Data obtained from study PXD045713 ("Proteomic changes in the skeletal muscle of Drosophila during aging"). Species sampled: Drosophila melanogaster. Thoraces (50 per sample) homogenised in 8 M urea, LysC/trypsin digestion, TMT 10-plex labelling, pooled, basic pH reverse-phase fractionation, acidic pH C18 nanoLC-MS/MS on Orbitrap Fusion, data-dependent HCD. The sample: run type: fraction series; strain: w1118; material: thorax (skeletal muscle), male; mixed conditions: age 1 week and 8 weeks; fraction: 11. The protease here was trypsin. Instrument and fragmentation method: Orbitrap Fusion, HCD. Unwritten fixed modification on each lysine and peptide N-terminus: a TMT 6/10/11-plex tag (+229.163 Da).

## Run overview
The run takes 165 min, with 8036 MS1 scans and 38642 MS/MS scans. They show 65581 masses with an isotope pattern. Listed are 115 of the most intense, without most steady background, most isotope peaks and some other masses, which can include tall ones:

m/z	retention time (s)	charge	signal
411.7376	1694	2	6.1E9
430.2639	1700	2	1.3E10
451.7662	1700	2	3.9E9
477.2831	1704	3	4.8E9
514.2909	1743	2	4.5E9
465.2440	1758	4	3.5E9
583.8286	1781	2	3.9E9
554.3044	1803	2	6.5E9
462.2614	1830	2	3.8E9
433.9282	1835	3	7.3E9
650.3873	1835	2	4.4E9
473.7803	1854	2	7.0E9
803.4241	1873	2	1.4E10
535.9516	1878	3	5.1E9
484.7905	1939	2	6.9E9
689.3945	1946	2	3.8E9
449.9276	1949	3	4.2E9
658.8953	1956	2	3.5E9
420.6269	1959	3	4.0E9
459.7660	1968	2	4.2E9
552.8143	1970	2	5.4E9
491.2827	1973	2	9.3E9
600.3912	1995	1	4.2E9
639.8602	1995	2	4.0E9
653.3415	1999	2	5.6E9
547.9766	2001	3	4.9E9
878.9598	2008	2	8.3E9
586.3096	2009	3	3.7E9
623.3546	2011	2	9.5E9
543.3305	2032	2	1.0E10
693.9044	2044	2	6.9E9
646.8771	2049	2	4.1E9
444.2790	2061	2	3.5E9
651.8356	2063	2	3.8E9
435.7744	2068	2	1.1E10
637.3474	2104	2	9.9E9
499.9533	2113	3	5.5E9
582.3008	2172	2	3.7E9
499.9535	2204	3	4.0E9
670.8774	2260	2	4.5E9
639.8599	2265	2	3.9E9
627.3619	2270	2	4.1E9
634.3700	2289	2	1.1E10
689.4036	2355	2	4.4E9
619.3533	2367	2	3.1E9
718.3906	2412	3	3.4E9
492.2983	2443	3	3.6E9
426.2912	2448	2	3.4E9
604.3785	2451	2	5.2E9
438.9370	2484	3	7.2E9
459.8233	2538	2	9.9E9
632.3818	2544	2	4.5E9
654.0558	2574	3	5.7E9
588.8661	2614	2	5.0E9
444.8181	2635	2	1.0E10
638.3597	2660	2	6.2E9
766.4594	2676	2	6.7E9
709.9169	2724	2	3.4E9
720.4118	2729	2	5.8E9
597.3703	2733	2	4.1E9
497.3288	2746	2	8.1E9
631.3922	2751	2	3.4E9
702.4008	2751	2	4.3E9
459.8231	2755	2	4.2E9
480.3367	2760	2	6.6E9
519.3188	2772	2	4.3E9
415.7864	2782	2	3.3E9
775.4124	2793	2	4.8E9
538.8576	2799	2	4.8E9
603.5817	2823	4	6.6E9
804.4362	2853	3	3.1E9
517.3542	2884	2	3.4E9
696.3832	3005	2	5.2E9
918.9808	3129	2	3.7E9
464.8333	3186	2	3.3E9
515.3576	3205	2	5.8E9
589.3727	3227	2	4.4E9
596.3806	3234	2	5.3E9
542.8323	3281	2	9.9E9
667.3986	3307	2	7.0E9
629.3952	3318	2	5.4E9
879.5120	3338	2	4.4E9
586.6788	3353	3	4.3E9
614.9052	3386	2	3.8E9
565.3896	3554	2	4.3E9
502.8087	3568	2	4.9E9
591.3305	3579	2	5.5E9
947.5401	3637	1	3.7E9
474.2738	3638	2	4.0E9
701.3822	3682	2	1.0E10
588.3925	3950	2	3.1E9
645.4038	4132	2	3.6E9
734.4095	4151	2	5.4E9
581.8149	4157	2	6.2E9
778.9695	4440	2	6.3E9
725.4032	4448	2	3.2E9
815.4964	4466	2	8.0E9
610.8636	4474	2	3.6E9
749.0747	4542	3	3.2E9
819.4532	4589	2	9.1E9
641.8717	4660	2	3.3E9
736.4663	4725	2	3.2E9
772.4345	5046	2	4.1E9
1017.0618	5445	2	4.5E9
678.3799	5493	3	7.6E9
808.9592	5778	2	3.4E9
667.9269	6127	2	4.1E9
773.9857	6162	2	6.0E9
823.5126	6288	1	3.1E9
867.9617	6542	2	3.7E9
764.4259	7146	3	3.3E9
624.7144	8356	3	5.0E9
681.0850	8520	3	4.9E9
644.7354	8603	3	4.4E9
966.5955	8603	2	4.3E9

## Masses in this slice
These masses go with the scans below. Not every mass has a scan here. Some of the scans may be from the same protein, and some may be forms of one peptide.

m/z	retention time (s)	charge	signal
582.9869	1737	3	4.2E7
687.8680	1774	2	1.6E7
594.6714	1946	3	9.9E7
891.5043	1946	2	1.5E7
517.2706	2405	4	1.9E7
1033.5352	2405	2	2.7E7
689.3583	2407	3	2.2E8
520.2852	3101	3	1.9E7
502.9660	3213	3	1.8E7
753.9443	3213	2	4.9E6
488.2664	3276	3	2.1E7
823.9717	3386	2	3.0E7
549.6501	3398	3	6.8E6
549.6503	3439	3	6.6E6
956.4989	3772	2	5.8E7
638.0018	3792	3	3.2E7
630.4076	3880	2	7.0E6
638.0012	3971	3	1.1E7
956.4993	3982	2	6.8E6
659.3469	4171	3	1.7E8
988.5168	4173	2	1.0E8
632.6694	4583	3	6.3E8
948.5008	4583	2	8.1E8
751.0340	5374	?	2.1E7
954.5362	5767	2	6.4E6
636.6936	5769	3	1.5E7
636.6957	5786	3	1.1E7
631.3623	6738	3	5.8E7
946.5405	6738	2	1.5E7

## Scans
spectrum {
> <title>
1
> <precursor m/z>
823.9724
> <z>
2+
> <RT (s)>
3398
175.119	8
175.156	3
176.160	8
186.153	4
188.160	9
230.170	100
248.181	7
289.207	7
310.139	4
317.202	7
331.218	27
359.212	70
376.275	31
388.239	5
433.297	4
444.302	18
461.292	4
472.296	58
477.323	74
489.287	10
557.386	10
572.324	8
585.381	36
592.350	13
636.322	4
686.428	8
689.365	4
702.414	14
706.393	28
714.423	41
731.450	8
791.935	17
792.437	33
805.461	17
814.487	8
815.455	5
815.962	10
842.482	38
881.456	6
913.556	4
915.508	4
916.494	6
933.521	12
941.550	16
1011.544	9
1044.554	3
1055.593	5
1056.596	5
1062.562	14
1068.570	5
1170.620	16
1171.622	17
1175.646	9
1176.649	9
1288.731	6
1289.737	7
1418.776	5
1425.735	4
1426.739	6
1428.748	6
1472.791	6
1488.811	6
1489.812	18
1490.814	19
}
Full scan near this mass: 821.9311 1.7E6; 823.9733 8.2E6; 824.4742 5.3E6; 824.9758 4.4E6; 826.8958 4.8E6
Peptide call: ELLEQVNDTK [confident, 99%]
Explained peaks: 230.170 intact tag, 331.218 a1, 359.212 b1, 376.275 y1, 444.302 a2, 472.296 b2, 477.323 y2, 557.386 a3, 585.381 b3, 592.350 y3, 686.428 a4, 689.365 y4-NH3, 706.393 y4, 714.423 b4, 805.461 y5, 814.487 a5, 815.455 precursor-NH3++, 842.482 b5, 913.556 a6, 915.508 y6-H2O, 916.494 y6-NH3, 933.521 y6, 941.550 b6, 1044.554 y7-H2O, 1055.593 b7, 1056.596 b7 iso1, 1062.562 y7, 1170.620 b8, 1171.622 b8 iso1, 1175.646 y8, 1176.649 y8 iso1, 1288.731 y9, 1289.737 y9 iso1

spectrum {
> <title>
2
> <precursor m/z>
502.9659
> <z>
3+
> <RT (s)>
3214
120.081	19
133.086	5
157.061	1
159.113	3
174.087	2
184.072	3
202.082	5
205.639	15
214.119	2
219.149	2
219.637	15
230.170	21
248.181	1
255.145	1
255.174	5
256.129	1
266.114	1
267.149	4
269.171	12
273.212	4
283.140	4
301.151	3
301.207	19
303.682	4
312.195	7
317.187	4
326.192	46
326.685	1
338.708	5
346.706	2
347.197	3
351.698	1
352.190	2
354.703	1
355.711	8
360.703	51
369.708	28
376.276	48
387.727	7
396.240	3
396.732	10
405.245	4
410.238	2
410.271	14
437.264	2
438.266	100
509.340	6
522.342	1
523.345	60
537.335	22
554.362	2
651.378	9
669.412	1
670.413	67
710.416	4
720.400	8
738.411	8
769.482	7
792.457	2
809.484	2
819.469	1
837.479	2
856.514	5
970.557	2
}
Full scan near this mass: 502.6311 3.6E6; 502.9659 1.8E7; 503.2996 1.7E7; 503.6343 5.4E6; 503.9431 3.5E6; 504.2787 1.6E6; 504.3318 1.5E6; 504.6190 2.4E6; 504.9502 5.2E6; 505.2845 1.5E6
Peptide call: AHVNSVFFK [confident, 99%]
Explained peaks: 120.081 F immonium, 174.087 internal NS-CO, 184.072 internal NS-H2O, 202.082 internal NS, 214.119 internal VN, 219.637 b2++, 230.170 intact tag, 269.171 b3++, 273.212 a1, 283.140 internal VNS-H2O, 301.151 internal VNS, 301.207 b1, 317.187 b4-H2O++, 326.192 b4++, 360.703 b5-H2O++, 369.708 b5++, 376.276 y1, 410.238 b6-H2O++, 410.271 a2, 438.266 b2, 509.340 a3, 523.345 y2, 537.335 b3, 651.378 b4, 670.413 y3, 710.416 a5, 720.400 b5-H2O, 738.411 b5, 769.482 y4, 809.484 a6, 819.469 b6-H2O, 837.479 b6, 856.514 y5, 970.557 y6

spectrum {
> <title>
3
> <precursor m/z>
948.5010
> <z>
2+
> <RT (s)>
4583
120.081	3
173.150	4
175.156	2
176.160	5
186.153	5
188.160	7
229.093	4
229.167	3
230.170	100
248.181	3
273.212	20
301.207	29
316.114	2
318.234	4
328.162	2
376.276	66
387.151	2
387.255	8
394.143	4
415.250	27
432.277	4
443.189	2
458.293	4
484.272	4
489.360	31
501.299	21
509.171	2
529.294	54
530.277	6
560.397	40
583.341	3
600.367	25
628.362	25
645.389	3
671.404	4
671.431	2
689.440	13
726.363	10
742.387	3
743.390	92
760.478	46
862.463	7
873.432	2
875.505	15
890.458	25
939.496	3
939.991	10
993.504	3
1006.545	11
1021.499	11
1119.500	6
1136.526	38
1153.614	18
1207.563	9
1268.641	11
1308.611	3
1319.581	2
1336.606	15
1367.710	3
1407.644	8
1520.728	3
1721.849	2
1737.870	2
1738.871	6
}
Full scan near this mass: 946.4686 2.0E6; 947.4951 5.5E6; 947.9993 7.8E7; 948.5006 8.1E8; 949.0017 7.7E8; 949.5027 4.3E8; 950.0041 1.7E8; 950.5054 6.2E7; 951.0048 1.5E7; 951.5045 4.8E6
Peptide call: ANNVDFMDAEALK [confident, 99%]
Explained peaks: 120.081 F immonium, 229.093 internal NN, 230.170 intact tag, 273.212 a1, 301.207 b1, 316.114 internal DAE, 328.162 internal NNV, 376.276 y1, 387.151 internal DAEA, 387.255 a2, 394.143 internal DFM, 415.250 b2, 443.189 internal NNVD, 489.360 y2, 501.299 a3, 509.171 internal DFMD, 529.294 b3, 560.397 y3, 600.367 a4, 628.362 b4, 671.431 y4-H2O, 689.440 y4, 726.363 b5-NH3, 743.390 b5, 760.478 y5, 862.463 a6, 873.432 b6-NH3, 875.505 y6, 890.458 b6, 939.496 precursor-H2O++, 939.991 precursor-NH3++, 993.504 a7, 1006.545 y7, 1021.499 b7, 1119.500 b8-NH3, 1136.526 b8, 1153.614 y8, 1207.563 b9, 1268.641 y9, 1308.611 a10, 1319.581 b10-NH3, 1336.606 b10, 1367.710 y10, 1407.644 b11, 1520.728 b12

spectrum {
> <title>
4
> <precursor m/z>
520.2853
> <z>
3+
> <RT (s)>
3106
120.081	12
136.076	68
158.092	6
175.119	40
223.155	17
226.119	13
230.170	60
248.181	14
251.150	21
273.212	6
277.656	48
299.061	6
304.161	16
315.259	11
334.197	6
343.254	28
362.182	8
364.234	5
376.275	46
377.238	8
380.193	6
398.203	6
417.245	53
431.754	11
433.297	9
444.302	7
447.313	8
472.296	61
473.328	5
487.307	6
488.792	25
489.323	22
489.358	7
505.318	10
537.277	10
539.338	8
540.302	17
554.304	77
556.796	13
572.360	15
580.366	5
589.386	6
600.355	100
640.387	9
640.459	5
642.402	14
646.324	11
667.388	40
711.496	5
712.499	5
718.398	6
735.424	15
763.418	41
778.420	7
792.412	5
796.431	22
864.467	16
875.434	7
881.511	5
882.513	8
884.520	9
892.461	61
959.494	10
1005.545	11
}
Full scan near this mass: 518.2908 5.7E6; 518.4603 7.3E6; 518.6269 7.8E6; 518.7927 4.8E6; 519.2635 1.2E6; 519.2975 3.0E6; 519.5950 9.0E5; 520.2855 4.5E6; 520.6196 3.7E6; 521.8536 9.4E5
Peptide call: LEQYEIHIER [confident, 99%]
Explained peaks: 136.076 Y immonium, 158.092 y1-NH3, 175.119 y1, 223.155 internal IH-CO, 230.170 intact tag, 251.150 internal IH, 277.656 y4++, 304.161 y2, 315.259 a1, 334.197 y5++, 343.254 b1, 362.182 internal EIH-H2O, 364.234 internal IHI, 380.193 internal EIH, 417.245 y3, 444.302 a2, 472.296 b2, 537.277 y4-NH3, 554.304 y4, 572.360 a3, 600.355 b3, 667.388 y5, 735.424 a4, 763.418 b4, 778.420 y6-H2O, 796.431 y6, 864.467 a5, 875.434 b5-NH3, 892.461 b5, 959.494 y7, 1005.545 b6

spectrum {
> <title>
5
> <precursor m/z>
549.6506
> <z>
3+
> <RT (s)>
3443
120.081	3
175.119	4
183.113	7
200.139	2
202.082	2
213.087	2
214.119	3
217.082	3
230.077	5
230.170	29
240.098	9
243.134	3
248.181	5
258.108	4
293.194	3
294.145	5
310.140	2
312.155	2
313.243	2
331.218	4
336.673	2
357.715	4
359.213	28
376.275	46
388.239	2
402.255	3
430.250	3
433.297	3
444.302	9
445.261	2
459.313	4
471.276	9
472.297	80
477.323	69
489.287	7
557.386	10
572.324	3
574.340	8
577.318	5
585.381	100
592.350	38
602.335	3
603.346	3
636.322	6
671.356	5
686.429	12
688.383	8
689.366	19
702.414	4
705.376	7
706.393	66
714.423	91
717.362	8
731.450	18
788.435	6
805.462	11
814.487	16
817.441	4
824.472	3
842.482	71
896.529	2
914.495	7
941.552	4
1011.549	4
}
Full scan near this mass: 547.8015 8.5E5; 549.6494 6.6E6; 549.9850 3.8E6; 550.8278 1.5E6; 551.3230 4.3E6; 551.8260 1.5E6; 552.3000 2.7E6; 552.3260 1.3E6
Same neutral mass as scan 1, in a different charge state. The peaks in common include that scan's b4, b5, b6, y1, y2, y3, y4 and y5.
Peptide call: ELLEQVNDTK [confident, 99%]
Explained peaks: 202.082 internal ND-CO, 214.119 internal VN, 217.082 internal DT, 230.077 internal ND, 230.170 intact tag, 240.098 internal EQ-H2O, 243.134 internal LE, 258.108 internal EQ, 331.218 a1, 359.213 b1, 376.275 y1, 430.250 y9+++, 444.302 a2, 459.313 y2-H2O, 472.297 b2, 477.323 y2, 557.386 a3, 574.340 y3-H2O, 585.381 b3, 592.350 y3, 686.429 a4, 688.383 y4-H2O, 689.366 y4-NH3, 706.393 y4, 714.423 b4, 788.435 y5-NH3, 805.462 y5, 814.487 a5, 824.472 b5-H2O, 842.482 b5, 941.552 b6

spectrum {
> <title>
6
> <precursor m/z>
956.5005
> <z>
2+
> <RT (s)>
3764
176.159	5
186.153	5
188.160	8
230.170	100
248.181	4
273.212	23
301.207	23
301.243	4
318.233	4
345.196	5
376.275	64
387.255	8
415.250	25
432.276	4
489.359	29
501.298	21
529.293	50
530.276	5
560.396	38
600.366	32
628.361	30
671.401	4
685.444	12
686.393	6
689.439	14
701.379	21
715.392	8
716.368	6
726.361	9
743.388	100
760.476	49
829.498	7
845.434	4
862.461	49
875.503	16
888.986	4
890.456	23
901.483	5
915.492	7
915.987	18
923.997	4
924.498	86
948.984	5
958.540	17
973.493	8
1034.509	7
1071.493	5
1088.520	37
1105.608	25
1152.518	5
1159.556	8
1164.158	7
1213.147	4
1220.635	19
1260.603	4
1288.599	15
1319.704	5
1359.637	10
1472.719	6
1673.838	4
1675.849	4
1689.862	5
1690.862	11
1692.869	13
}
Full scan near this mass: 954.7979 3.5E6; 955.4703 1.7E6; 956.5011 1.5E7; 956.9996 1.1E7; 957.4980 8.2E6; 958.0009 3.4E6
Relative to scan 3, this peptide measures about 16.00 Da heavier. The peaks in common include that scan's b5, b6, y1, y2, y3, y4, y5 and y6. Moved by the same mass: scan 3's b8 to 1152.518.
Peptide call: ANNVDFM(ox)DAEALK [confident, 99%]
Explained peaks: 230.170 intact tag, 273.212 a1, 301.207 b1, 376.275 y1, 387.255 a2, 415.250 b2, 489.359 y2, 501.298 a3, 529.293 b3, 560.396 y3, 600.366 a4, 628.361 b4, 689.439 y4, 715.392 a5, 726.361 b5-NH3, 743.388 b5, 760.476 y5, 862.461 a6, 875.503 y6, 890.456 b6, 924.498 precursor-CH4SO++, 958.540 y7-CH4SO, 973.493 b7-CH4SO, 1088.520 b8-CH4SO, 1105.608 y8-CH4SO, 1152.518 b8, 1159.556 b9-CH4SO, 1220.635 y9-CH4SO, 1288.599 b10-CH4SO, 1319.704 y10-CH4SO, 1359.637 b11-CH4SO, 1472.719 b12-CH4SO

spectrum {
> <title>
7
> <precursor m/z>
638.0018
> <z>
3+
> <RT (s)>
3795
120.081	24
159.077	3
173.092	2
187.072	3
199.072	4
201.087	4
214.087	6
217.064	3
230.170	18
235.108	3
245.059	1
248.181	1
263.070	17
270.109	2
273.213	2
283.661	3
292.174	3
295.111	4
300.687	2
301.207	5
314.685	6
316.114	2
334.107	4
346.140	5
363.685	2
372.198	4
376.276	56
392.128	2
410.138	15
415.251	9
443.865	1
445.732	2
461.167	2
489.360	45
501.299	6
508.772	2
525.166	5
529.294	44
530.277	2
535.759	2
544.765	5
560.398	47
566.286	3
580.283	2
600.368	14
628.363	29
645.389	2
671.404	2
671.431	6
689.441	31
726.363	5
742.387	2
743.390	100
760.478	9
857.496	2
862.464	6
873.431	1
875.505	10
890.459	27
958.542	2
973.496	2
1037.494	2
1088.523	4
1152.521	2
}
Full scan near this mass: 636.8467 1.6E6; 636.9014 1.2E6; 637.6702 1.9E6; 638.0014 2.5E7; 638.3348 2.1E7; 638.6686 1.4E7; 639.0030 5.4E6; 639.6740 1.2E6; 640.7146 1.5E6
Same neutral mass as scan 6, at another charge. Recurring here: scan 6's b6, b8, y1, y2, y3, y4, y5 and y6.
Peptide call: ANNVDFM(ox)DAEALK [confident, 99%]
Explained peaks: 120.081 F immonium, 159.077 internal DA-CO, 173.092 internal AE-CO, 187.072 internal DA, 201.087 internal AE, 230.170 intact tag, 263.070 internal M(ox)D, 273.213 a1, 295.111 internal FM(ox), 301.207 b1, 316.114 internal DAE, 334.107 internal M(ox)DA, 376.276 y1, 410.138 internal DFM(ox), 415.251 b2, 489.360 y2, 501.299 a3, 525.166 internal DFM(ox)D, 529.294 b3, 560.398 y3, 600.368 a4, 628.363 b4, 671.431 y4-H2O, 689.441 y4, 726.363 b5-NH3, 743.390 b5, 760.478 y5, 857.496 y6-H2O, 862.464 a6, 873.431 b6-NH3, 875.505 y6, 890.459 b6, 958.542 y7-CH4SO, 973.496 b7-CH4SO, 1037.494 b7, 1088.523 b8-CH4SO, 1152.521 b8

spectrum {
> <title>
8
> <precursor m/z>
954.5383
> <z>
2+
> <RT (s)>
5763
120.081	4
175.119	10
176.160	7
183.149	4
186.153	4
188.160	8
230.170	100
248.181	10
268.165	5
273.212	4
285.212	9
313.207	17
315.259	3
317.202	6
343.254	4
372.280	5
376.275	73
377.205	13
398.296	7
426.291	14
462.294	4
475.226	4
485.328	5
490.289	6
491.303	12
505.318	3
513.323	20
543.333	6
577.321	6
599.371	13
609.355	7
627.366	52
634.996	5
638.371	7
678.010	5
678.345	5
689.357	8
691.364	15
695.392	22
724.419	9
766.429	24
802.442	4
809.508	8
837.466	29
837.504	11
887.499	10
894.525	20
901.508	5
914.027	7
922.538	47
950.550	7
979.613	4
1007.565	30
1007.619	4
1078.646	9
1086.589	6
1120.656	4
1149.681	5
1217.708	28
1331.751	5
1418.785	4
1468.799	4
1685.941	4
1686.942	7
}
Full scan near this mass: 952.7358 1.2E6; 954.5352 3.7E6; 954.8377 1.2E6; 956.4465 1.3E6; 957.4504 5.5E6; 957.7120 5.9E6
Peptide call: M(ox)LSNPIGIAAGFDK [confident, 99%]
Explained peaks: 120.081 F immonium, 230.170 intact tag, 268.165 internal PIG, 376.275 y1, 377.205 b1, 426.291 b2-CH4SO, 462.294 a2, 490.289 b2, 491.303 y2, 513.323 b3-CH4SO, 577.321 b3, 609.355 y10++, 627.366 b4-CH4SO, 638.371 y3, 691.364 b4, 695.392 y4, 724.419 b5-CH4SO, 766.429 y5, 837.466 y6, 837.504 b6-CH4SO, 894.525 b7-CH4SO, 901.508 b6, 922.538 precursor-CH4SO++, 950.550 y7, 1007.565 y8, 1078.646 b9-CH4SO, 1120.656 y9, 1149.681 b10-CH4SO, 1217.708 y10, 1331.751 y11, 1418.785 y12, 1468.799 b13-CH4SO

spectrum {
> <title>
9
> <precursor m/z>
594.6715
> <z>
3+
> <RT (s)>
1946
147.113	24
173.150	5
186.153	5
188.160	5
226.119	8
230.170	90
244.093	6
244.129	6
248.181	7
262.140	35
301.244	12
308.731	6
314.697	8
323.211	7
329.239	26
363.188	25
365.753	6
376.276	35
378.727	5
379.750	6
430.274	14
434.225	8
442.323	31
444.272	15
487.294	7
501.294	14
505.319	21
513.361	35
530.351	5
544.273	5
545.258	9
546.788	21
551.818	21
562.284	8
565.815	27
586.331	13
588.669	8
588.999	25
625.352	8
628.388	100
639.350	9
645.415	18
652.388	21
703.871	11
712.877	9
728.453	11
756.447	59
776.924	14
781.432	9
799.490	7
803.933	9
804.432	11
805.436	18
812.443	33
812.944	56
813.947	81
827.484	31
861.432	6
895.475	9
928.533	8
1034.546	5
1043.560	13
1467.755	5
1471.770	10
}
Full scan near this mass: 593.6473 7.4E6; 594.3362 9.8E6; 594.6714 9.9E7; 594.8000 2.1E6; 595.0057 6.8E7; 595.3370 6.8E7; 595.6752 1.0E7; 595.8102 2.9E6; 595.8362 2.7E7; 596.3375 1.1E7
Peptide call: GKNENEFEK [confident, 99%]
Explained peaks: 230.170 intact tag, 376.276 y1, 379.750 b3++, 444.272 b4++, 501.294 b5++, 505.319 y2, 565.815 b6++, 588.669 precursor-H2O+++, 588.999 precursor-NH3+++, 639.350 b7++, 652.388 y3, 703.871 b8++, 781.432 y4, 895.475 y5

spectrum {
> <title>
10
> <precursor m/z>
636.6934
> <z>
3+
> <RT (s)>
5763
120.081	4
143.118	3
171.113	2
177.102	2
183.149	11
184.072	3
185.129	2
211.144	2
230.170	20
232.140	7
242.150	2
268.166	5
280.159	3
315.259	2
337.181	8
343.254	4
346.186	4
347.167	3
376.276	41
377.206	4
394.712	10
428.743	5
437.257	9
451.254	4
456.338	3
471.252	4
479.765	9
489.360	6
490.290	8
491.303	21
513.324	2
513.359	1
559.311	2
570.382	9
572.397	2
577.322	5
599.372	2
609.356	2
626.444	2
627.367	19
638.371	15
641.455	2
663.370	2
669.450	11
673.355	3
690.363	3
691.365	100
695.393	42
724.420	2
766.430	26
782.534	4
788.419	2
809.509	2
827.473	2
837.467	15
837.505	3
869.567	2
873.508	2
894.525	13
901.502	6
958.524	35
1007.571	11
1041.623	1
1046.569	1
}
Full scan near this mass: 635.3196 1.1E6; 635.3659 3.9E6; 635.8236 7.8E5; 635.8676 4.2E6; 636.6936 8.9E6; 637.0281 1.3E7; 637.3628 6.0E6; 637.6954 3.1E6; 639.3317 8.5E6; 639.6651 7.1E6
The same neutral mass as scan 8, in a different charge state and at about the same time. Recurring here: scan 8's y1, y2, y3, y4, y5, y6, y8 and y10++.
Peptide call: M(ox)LSNPIGIAAGFDK [confident, 99%]
Explained peaks: 120.081 F immonium, 143.118 internal IG-CO, 171.113 internal IG, 183.149 internal PI-CO, 185.129 internal IA, 211.144 internal PI, 230.170 intact tag, 242.150 internal GIA, 268.166 internal PIG, 376.276 y1, 377.206 b1, 490.290 b2, 491.303 y2, 513.324 b3-CH4SO, 559.311 b3-H2O, 577.322 b3, 609.356 y10++, 627.367 b4-CH4SO, 638.371 y3, 663.370 a4, 673.355 b4-H2O, 691.365 b4, 695.393 y4, 724.420 b5-CH4SO, 766.430 y5, 788.419 b5, 837.467 y6, 837.505 b6-CH4SO, 873.508 a6, 894.525 b7-CH4SO, 901.502 b6, 958.524 b7, 1007.571 y8

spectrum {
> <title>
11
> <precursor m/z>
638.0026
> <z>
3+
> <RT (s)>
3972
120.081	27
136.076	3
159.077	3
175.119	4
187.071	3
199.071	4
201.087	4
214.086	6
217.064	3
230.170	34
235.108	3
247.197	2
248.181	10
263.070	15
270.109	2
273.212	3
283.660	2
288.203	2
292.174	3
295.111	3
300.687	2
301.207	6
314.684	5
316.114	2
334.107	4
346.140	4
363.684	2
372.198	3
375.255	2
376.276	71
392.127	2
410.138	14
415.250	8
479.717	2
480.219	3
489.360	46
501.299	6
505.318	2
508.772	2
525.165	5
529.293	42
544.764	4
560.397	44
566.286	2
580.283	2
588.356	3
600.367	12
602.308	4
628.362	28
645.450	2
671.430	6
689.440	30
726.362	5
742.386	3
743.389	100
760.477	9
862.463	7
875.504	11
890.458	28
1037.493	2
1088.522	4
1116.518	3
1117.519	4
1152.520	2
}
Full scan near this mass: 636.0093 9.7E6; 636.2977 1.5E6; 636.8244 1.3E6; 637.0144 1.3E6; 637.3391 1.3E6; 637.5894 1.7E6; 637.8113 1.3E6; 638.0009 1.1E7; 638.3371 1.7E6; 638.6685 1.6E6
The same neutral mass as scan 6, at another charge, but 3 min later. Shared peaks include scan 6's b6, b8, y1, y2, y3, y4, y5 and y6.
Peptide call: ANNVDFM(ox)DAEALK [confident, 99%]
Explained peaks: 120.081 F immonium, 159.077 internal DA-CO, 187.071 internal DA, 201.087 internal AE, 230.170 intact tag, 263.070 internal M(ox)D, 273.212 a1, 295.111 internal FM(ox), 301.207 b1, 316.114 internal DAE, 334.107 internal M(ox)DA, 376.276 y1, 410.138 internal DFM(ox), 415.250 b2, 489.360 y2, 501.299 a3, 525.165 internal DFM(ox)D, 529.293 b3, 560.397 y3, 600.367 a4, 628.362 b4, 671.430 y4-H2O, 689.440 y4, 726.362 b5-NH3, 743.389 b5, 760.477 y5, 862.463 a6, 875.504 y6, 890.458 b6, 1037.493 b7, 1088.522 b8-CH4SO, 1152.520 b8

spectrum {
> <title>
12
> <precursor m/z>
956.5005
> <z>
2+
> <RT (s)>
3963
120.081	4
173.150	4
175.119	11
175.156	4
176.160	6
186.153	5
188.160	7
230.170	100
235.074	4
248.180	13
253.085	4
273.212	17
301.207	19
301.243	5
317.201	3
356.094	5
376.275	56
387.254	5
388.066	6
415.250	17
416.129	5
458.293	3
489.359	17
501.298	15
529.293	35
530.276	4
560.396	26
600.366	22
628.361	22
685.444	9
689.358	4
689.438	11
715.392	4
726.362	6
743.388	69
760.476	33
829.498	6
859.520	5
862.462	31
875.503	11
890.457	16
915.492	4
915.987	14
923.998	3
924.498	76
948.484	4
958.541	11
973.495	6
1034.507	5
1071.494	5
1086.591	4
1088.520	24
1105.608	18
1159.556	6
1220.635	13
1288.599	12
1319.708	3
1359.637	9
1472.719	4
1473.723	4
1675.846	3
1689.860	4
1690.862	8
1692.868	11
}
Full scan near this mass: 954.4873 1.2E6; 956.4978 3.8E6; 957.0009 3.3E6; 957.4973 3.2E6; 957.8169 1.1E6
Same precursor as scan 6, but 3 min later. Recurring here: that scan's b5, b6, y1, y2, y3, y4, y5 and y6.
Peptide call: ANNVDFM(ox)DAEALK [confident, 99%]
Explained peaks: 120.081 F immonium, 230.170 intact tag, 273.212 a1, 301.207 b1, 376.275 y1, 387.254 a2, 415.250 b2, 489.359 y2, 501.298 a3, 529.293 b3, 560.396 y3, 600.366 a4, 628.361 b4, 689.438 y4, 715.392 a5, 726.362 b5-NH3, 743.388 b5, 760.476 y5, 862.462 a6, 875.503 y6, 890.457 b6, 924.498 precursor-CH4SO++, 958.541 y7-CH4SO, 973.495 b7-CH4SO, 1088.520 b8-CH4SO, 1105.608 y8-CH4SO, 1159.556 b9-CH4SO, 1220.635 y9-CH4SO, 1288.599 b10-CH4SO, 1319.708 y10-CH4SO, 1359.637 b11-CH4SO, 1472.719 b12-CH4SO, 1473.723 b12-CH4SO iso1

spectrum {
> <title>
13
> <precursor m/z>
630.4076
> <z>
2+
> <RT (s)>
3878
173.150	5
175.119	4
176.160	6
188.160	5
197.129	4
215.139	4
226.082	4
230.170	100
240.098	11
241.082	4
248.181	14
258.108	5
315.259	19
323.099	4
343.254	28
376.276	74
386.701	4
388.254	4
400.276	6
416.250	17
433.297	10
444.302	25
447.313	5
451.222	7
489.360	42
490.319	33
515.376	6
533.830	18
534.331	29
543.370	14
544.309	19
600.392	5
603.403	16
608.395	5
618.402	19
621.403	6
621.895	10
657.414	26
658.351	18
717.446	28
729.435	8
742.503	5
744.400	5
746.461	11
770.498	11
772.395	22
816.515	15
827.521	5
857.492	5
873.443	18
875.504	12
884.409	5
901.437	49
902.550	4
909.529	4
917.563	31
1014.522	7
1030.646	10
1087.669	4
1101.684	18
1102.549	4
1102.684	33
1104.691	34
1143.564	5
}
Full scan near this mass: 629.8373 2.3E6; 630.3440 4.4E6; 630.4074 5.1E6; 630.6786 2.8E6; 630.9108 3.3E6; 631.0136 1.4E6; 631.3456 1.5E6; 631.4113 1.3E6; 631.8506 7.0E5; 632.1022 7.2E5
Peptide call: LTVNLGGK [confident, 99%]
Explained peaks: 230.170 intact tag, 315.259 a1, 343.254 b1, 376.276 y1, 433.297 y2, 444.302 b2, 490.319 y3, 515.376 a3, 543.370 b3, 603.403 y4, 621.403 precursor-H2O++, 621.895 precursor-NH3++, 657.414 b4, 717.446 y5, 742.503 a5, 770.498 b5, 816.515 y6, 827.521 b6, 917.563 y7

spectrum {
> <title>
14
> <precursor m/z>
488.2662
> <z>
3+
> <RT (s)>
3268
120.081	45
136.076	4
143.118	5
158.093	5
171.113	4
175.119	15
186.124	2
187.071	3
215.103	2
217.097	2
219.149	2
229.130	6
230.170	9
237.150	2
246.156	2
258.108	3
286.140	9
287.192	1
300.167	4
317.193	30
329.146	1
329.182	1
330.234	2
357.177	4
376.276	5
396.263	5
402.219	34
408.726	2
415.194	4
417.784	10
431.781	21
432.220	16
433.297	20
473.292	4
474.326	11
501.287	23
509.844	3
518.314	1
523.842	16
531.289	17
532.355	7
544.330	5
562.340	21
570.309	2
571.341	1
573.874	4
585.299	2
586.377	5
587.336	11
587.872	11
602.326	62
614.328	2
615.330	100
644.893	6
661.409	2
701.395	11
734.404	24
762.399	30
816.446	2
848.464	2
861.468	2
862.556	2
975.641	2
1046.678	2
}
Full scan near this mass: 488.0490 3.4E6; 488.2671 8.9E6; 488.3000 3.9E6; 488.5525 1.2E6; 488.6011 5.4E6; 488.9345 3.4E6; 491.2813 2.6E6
Peptide call: GDVNFVAVDAAR [confident, 99%]
Explained peaks: 120.081 F immonium, 143.118 internal VA-CO, 158.093 y1-NH3, 171.113 internal VA, 175.119 y1, 187.071 internal DA, 215.103 internal DV, 229.130 y2-NH3, 230.170 intact tag, 246.156 y2, 258.108 internal DAA, 286.140 internal AVD, 287.192 b1, 300.167 y3-NH3, 317.193 y3, 329.146 internal DVN, 357.177 internal AVDA, 402.219 b2, 415.194 y4-NH3, 432.220 y4, 473.292 a3, 501.287 b3, 531.289 y5, 585.299 y6-NH3, 587.336 a4, 602.326 y6, 615.330 b4, 701.395 y7, 734.404 a5, 762.399 b5, 848.464 y8, 861.468 b6

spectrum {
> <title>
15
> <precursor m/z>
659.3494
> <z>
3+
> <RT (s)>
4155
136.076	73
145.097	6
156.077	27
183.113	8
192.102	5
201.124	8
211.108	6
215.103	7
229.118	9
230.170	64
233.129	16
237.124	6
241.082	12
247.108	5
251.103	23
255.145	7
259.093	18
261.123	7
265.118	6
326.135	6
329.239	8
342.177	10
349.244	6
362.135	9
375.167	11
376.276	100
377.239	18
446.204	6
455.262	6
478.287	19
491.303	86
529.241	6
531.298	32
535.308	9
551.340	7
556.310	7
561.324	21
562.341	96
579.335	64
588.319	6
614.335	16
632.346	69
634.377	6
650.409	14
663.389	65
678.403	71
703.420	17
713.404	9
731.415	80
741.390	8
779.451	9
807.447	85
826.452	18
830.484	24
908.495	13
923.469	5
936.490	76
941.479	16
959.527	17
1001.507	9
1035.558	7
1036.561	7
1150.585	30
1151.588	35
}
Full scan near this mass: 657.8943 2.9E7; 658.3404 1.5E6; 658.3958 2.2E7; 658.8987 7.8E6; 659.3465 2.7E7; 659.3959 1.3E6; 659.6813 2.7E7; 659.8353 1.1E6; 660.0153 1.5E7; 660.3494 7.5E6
Peptide call: FTTVEEVDYTADK [confident, 99%]
Explained peaks: 136.076 Y immonium, 183.113 internal TV-H2O, 201.124 internal TV, 211.108 internal VE-H2O, 215.103 internal VD, 229.118 internal VE, 230.170 intact tag, 237.124 internal YT-CO, 241.082 internal EE-H2O, 247.108 internal YT-H2O, 259.093 internal EE, 265.118 internal YT, 349.244 a1, 376.276 y1, 377.239 b1, 478.287 b2, 491.303 y2, 551.340 a3, 561.324 b3-H2O, 562.341 y3, 579.335 b3, 650.409 a4, 663.389 y4, 678.403 b4, 779.451 a5, 807.447 b5, 826.452 y5, 908.495 a6, 923.469 y6-H2O, 936.490 b6, 941.479 y6, 1035.558 b7, 1036.561 b7 iso1, 1150.585 b8, 1151.588 y8-H2O

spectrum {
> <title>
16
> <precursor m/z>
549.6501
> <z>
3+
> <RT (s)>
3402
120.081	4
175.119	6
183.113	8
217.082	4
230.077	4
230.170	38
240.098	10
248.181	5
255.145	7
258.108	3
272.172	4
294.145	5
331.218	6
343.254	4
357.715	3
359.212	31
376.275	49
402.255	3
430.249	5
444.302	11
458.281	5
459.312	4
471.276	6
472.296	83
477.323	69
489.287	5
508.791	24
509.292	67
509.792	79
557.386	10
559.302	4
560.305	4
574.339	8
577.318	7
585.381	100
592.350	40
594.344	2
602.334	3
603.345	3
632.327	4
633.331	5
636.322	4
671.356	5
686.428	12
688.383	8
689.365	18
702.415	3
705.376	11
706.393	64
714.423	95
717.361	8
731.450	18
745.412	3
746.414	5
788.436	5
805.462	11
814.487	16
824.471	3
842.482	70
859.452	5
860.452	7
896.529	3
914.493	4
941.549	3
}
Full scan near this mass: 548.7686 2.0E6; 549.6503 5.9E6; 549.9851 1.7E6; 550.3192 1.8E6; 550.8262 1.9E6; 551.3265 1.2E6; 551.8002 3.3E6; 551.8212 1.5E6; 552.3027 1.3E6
Same precursor as scan 5. The peaks in common include scan 5's b5, b6, y1, y2, y3, y4, y5 and y9+++.
Peptide call: ELLEQVNDTK [confident, 99%]
Explained peaks: 217.082 internal DT, 230.077 internal ND, 230.170 intact tag, 240.098 internal EQ-H2O, 258.108 internal EQ, 331.218 a1, 359.212 b1, 376.275 y1, 430.249 y9+++, 444.302 a2, 459.312 y2-H2O, 472.296 b2, 477.323 y2, 557.386 a3, 574.339 y3-H2O, 585.381 b3, 592.350 y3, 686.428 a4, 688.383 y4-H2O, 689.365 y4-NH3, 706.393 y4, 714.423 b4, 788.436 y5-NH3, 805.462 y5, 814.487 a5, 824.471 b5-H2O, 842.482 b5, 941.549 b6

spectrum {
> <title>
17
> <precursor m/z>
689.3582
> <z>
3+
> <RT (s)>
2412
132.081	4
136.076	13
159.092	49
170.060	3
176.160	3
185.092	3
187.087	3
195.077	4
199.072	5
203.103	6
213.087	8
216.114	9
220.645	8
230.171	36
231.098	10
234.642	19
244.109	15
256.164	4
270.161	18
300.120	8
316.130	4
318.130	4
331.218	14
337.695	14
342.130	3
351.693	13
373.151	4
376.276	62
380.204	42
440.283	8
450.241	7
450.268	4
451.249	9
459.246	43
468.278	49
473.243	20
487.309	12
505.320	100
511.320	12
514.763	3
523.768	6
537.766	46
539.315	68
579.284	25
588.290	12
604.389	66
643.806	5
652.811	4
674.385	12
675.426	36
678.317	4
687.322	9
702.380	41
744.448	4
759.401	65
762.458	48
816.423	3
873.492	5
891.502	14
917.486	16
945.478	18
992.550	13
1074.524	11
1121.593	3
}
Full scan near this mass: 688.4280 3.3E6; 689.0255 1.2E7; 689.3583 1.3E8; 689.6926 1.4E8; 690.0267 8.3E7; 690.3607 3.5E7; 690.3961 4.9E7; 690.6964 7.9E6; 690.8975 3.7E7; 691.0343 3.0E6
Peptide call: THAYGWETESAVEK [confident, 99%]
Explained peaks: 136.076 Y immonium, 159.092 W immonium, 203.103 internal ET-CO, 213.087 internal ET-H2O, 216.114 internal GW-CO, 230.171 intact tag, 231.098 internal ET, 234.642 b2++, 244.109 internal GW, 270.161 b3++, 300.120 internal TES-H2O, 316.130 internal WE, 318.130 internal TES, 331.218 b1, 351.693 b4++, 373.151 internal GWE, 376.276 y1, 380.204 b5++, 440.283 a2, 450.268 b2-H2O, 468.278 b2, 473.243 b6++, 487.309 y2-H2O, 505.320 y2, 511.320 a3, 537.766 b7++, 539.315 b3, 579.284 b8-H2O++, 588.290 b8++, 604.389 y3, 643.806 b9-H2O++, 652.811 b9++, 674.385 a4, 675.426 y4, 687.322 b10-H2O++, 702.380 b4, 744.448 y5-H2O, 759.401 b5, 762.458 y5, 873.492 y6-H2O, 891.502 y6, 917.486 a6, 945.478 b6, 992.550 y7, 1074.524 b7, 1121.593 y8

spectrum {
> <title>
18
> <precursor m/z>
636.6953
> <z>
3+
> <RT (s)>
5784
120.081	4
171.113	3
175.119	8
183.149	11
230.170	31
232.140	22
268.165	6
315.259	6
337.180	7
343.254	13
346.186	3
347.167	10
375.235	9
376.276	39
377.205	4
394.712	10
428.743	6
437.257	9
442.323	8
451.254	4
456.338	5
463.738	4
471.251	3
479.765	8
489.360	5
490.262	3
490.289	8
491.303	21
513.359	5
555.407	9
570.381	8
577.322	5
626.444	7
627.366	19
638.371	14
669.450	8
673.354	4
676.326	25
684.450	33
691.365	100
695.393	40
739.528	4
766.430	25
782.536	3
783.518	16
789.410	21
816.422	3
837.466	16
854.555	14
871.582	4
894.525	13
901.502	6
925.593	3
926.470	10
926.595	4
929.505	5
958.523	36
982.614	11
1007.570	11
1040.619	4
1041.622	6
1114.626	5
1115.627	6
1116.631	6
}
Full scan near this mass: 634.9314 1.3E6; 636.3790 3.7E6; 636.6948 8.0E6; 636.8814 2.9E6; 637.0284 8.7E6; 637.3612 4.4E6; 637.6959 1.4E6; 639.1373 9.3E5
The same neutral mass as scan 8, at another charge and at about the same time. The peaks in common include scan 8's b6, y1, y2, y3, y4, y5, y6 and y8.
Peptide call: M(ox)LSNPIGIAAGFDK [confident, 99%]
Explained peaks: 120.081 F immonium, 171.113 internal IG, 230.170 intact tag, 268.165 internal PIG, 376.276 y1, 377.205 b1, 490.289 b2, 491.303 y2, 577.322 b3, 627.366 b4-CH4SO, 638.371 y3, 673.354 b4-H2O, 691.365 b4, 695.393 y4, 766.430 y5, 837.466 y6, 894.525 b7-CH4SO, 901.502 b6, 958.523 b7, 1007.570 y8

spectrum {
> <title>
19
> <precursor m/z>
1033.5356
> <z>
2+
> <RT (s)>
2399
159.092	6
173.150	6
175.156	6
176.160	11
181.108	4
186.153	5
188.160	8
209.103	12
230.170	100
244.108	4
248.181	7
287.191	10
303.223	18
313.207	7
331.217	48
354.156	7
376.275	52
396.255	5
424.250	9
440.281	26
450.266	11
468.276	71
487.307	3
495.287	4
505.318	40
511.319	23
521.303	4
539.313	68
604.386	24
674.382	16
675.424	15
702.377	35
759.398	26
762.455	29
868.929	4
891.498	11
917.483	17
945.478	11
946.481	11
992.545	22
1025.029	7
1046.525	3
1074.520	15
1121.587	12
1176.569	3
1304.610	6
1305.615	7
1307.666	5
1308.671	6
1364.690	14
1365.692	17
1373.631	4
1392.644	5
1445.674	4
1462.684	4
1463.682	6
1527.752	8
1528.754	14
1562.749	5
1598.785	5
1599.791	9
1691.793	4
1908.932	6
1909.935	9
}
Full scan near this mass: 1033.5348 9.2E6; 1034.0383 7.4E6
The same neutral mass as scan 17, at another charge and at about the same time. Shared peaks include scan 17's y1, y2, y3, y4, y5, y6, y7 and y8.
Peptide call: THAYGWETESAVEK [confident, 99%]
Explained peaks: 159.092 W immonium, 181.108 internal HA-CO, 209.103 internal HA, 230.170 intact tag, 244.108 internal GW, 303.223 a1, 331.217 b1, 376.275 y1, 440.281 a2, 450.266 b2-H2O, 468.276 b2, 487.307 y2-H2O, 505.318 y2, 511.319 a3, 521.303 b3-H2O, 539.313 b3, 604.386 y3, 674.382 a4, 675.424 y4, 702.377 b4, 759.398 b5, 762.455 y5, 891.498 y6, 917.483 a6, 945.478 b6, 946.481 b6 iso1, 992.545 y7, 1025.029 precursor-NH3++, 1046.525 a7, 1074.520 b7, 1121.587 y8, 1304.610 b9, 1305.615 b9 iso1, 1307.666 y9, 1308.671 y9 iso1, 1364.690 y10, 1365.692 y10 iso1, 1373.631 b10-H2O, 1462.684 b11, 1463.682 b11 iso1, 1527.752 y11, 1528.754 y11 iso1, 1598.785 y12, 1599.791 y12 iso1

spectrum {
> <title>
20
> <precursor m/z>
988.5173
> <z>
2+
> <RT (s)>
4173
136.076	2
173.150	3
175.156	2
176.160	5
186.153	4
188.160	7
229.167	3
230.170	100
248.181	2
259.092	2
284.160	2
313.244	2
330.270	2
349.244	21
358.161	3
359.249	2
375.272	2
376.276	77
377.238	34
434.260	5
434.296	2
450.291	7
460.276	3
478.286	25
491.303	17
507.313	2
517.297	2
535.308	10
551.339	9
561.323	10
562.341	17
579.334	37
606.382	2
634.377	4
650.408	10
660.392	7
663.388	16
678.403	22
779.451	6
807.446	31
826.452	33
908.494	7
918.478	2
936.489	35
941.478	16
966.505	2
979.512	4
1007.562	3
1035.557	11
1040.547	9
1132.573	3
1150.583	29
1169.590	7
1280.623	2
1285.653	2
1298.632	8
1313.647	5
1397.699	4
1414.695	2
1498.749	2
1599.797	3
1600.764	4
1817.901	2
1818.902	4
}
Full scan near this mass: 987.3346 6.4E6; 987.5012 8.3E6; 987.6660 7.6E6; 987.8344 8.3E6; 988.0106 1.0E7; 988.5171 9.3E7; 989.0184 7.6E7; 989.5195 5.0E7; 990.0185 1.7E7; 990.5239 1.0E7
The same neutral mass as scan 15, in a different charge state and at about the same time. Recurring here: scan 15's b7, b8, y1, y2, y3, y4, y5 and y6.
Peptide call: FTTVEEVDYTADK [confident, 99%]
Explained peaks: 136.076 Y immonium, 230.170 intact tag, 259.092 internal EE, 349.244 a1, 358.161 internal VEE, 359.249 y1-NH3, 376.276 y1, 377.238 b1, 450.291 a2, 460.276 b2-H2O, 478.286 b2, 491.303 y2, 551.339 a3, 561.323 b3-H2O, 562.341 y3, 579.334 b3, 650.408 a4, 660.392 b4-H2O, 663.388 y4, 678.403 b4, 779.451 a5, 807.446 b5, 826.452 y5, 908.494 a6, 918.478 b6-H2O, 936.489 b6, 941.478 y6, 979.512 precursor-H2O++, 1007.562 a7, 1035.557 b7, 1040.547 y7, 1132.573 b8-H2O, 1150.583 b8, 1169.590 y8, 1280.623 y9-H2O, 1285.653 a9, 1298.632 y9, 1313.647 b9, 1397.699 y10, 1414.695 b10, 1498.749 y11, 1599.797 y12, 1600.764 b12

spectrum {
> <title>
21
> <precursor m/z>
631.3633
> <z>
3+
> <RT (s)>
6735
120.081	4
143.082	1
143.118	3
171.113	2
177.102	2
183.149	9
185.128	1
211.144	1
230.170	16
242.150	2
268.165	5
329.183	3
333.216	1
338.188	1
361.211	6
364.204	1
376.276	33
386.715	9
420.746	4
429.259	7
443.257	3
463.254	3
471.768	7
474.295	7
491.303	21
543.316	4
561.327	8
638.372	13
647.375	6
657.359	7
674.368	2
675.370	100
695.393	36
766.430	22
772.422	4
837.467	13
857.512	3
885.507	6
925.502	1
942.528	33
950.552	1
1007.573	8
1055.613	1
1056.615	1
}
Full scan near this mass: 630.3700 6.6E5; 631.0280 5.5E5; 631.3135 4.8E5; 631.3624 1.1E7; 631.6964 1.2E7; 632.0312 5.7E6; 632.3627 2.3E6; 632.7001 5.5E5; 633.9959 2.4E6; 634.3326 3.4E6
Against scan 10, this peptide measures about 15.99 Da lighter. Recurring here: that scan's y1, y2, y3, y4, y5, y6 and y8. Shifted by that mass: scan 10's b1 to 361.211, b2 to 474.295, b3 to 561.327, b4 to 675.370, b5 to 772.422.
Peptide call: MLSNPIGIAAGFDK [confident, 99%]
Explained peaks: 120.081 F immonium, 143.082 internal AA, 143.118 internal IG-CO, 171.113 internal IG, 183.149 internal PI-CO, 185.128 internal IA, 211.144 internal PI, 230.170 intact tag, 242.150 internal GIA, 268.165 internal PIG, 333.216 a1, 361.211 b1, 376.276 y1, 474.295 b2, 491.303 y2, 543.316 b3-H2O, 561.327 b3, 638.372 y3, 647.375 a4, 657.359 b4-H2O, 675.370 b4, 695.393 y4, 766.430 y5, 772.422 b5, 837.467 y6, 857.512 a6, 885.507 b6, 925.502 b7-NH3, 942.528 b7, 950.552 y7, 1007.573 y8, 1055.613 b8, 1056.615 b8 iso1

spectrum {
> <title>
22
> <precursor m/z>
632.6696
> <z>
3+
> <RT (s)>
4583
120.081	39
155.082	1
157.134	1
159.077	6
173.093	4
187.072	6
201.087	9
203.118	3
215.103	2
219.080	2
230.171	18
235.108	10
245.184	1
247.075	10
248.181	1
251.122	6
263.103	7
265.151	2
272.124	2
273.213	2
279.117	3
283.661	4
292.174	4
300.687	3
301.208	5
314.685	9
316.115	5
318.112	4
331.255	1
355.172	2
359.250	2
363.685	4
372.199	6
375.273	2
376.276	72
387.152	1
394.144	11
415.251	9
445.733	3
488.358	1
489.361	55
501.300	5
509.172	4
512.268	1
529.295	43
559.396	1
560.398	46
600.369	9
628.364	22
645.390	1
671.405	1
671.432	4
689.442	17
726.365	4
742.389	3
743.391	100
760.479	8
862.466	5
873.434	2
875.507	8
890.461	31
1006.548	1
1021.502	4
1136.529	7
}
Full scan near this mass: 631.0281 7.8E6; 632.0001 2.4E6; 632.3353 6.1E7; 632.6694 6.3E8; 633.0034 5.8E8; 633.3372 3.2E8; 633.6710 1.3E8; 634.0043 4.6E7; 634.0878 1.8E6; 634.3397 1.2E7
Same neutral mass as scan 3, in a different charge state and at about the same time. Shared peaks include scan 3's b8, y1, y2, y3, y4, y5, y6 and y7.
Peptide call: ANNVDFMDAEALK [confident, 99%]
Explained peaks: 120.081 F immonium, 159.077 internal DA-CO, 173.093 internal AE-CO, 187.072 internal DA, 201.087 internal AE, 215.103 internal VD, 219.080 internal MD-CO, 230.171 intact tag, 235.108 internal DF-CO, 245.184 y2++, 247.075 internal MD, 251.122 internal FM-CO, 263.103 internal DF, 272.124 internal AEA, 273.213 a1, 279.117 internal FM, 301.208 b1, 316.115 internal DAE, 318.112 internal MDA, 359.250 y1-NH3, 376.276 y1, 387.152 internal DAEA, 394.144 internal DFM, 415.251 b2, 489.361 y2, 501.300 a3, 509.172 internal DFMD, 512.268 b3-NH3, 529.295 b3, 560.398 y3, 600.369 a4, 628.364 b4, 671.432 y4-H2O, 689.442 y4, 726.365 b5-NH3, 743.391 b5, 760.479 y5, 862.466 a6, 873.434 b6-NH3, 875.507 y6, 890.461 b6, 1006.548 y7, 1021.502 b7, 1136.529 b8

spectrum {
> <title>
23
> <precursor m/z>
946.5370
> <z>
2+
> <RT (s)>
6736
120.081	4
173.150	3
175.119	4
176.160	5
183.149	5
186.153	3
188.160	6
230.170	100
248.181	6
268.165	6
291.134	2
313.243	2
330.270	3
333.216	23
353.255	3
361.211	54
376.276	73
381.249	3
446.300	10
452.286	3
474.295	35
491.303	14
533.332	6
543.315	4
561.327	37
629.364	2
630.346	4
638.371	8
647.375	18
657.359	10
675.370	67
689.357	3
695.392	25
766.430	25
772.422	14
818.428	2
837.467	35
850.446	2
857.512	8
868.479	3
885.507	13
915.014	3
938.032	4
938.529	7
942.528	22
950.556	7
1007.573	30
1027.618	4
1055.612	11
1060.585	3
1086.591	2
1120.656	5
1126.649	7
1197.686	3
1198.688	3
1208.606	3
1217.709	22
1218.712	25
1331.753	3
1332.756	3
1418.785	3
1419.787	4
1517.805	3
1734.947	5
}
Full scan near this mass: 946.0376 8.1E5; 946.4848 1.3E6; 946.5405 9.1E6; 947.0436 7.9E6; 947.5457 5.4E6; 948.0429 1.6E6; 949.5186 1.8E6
Same neutral mass as scan 21, at another charge and at about the same time. Shared peaks include scan 21's y1, y2, y3, y4, y5, y6, y7 and y8.
Peptide call: MLSNPIGIAAGFDK [confident, 99%]
Explained peaks: 120.081 F immonium, 230.170 intact tag, 268.165 internal PIG, 333.216 a1, 361.211 b1, 376.276 y1, 381.249 internal PIGI, 446.300 a2, 452.286 internal PIGIA, 474.295 b2, 491.303 y2, 533.332 a3, 543.315 b3-H2O, 561.327 b3, 638.371 y3, 647.375 a4, 657.359 b4-H2O, 675.370 b4, 695.392 y4, 766.430 y5, 772.422 b5, 837.467 y6, 857.512 a6, 868.479 b6-NH3, 885.507 b6, 938.032 precursor-NH3++, 938.529 precursor-NH3++ iso1, 942.528 b7, 950.556 y7, 1007.573 y8, 1027.618 a8, 1055.612 b8, 1120.656 y9, 1126.649 b9, 1197.686 b10, 1198.688 b10 iso1, 1217.709 y10, 1218.712 y10 iso1, 1331.753 y11, 1332.756 y11 iso1, 1418.785 y12, 1419.787 y12 iso1

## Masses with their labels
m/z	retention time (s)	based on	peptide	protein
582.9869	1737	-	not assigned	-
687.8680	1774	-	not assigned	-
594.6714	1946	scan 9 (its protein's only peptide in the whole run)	GKNENEFEK	eIF1A (rests on one peptide)
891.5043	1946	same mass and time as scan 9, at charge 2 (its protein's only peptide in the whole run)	GKNENEFEK	eIF1A (rests on one peptide)
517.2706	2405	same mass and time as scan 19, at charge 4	THAYGWETESAVEK	Nfs1
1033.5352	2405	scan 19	THAYGWETESAVEK	Nfs1
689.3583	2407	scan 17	THAYGWETESAVEK	Nfs1
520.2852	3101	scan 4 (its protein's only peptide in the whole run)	LEQYEIHIER	scrib (rests on one peptide)
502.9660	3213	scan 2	AHVNSVFFK	Abcd3
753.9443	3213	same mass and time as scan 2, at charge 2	AHVNSVFFK	Abcd3
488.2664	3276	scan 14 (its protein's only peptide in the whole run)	GDVNFVAVDAAR	RH13728p (Q8SXG0) (rests on one peptide)
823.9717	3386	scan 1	ELLEQVNDTK	Dhod
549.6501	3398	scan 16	ELLEQVNDTK	Dhod
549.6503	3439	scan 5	ELLEQVNDTK	Dhod
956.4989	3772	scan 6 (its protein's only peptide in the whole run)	ANNVDFM(ox)DAEALK	RpL10Ab (rests on one peptide)
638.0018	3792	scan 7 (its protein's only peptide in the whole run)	ANNVDFM(ox)DAEALK	RpL10Ab (rests on one peptide)
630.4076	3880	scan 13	LTVNLGGK	Abcd3
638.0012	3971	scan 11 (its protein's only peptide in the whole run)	ANNVDFM(ox)DAEALK	RpL10Ab (rests on one peptide)
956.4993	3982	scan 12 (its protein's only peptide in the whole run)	ANNVDFM(ox)DAEALK	RpL10Ab (rests on one peptide)
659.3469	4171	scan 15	FTTVEEVDYTADK	Nfs1
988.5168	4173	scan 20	FTTVEEVDYTADK	Nfs1
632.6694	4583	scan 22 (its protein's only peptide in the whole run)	ANNVDFMDAEALK	RpL10Ab (rests on one peptide)
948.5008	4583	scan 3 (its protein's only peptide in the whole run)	ANNVDFMDAEALK	RpL10Ab (rests on one peptide)
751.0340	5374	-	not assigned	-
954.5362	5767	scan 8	M(ox)LSNPIGIAAGFDK	Dhod
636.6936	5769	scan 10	M(ox)LSNPIGIAAGFDK	Dhod
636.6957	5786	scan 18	M(ox)LSNPIGIAAGFDK	Dhod
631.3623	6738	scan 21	MLSNPIGIAAGFDK	Dhod
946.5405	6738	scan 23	MLSNPIGIAAGFDK	Dhod

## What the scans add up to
- Scans 1, 5, 8, 10, 16, 18, 21 and 23: 2 peptides of Dihydroorotate dehydrogenase (quinone), mitochondrial (Dhod, P32748). These scans cover residues 94-107 and 235-244 of its 405 residues.
- Scans 2 and 13: 2 peptides of ATP-binding cassette sub-family D member 3 (Abcd3, Q9VWC8). These scans cover residues 61-69 and 225-232 of its 665 residues.
- Scans 15, 17, 19 and 20: 2 peptides of Cysteine desulfurase, mitochondrial (Nfs1, Q9VKD3). These scans cover residues 97-110 and 418-430 of its 462 residues.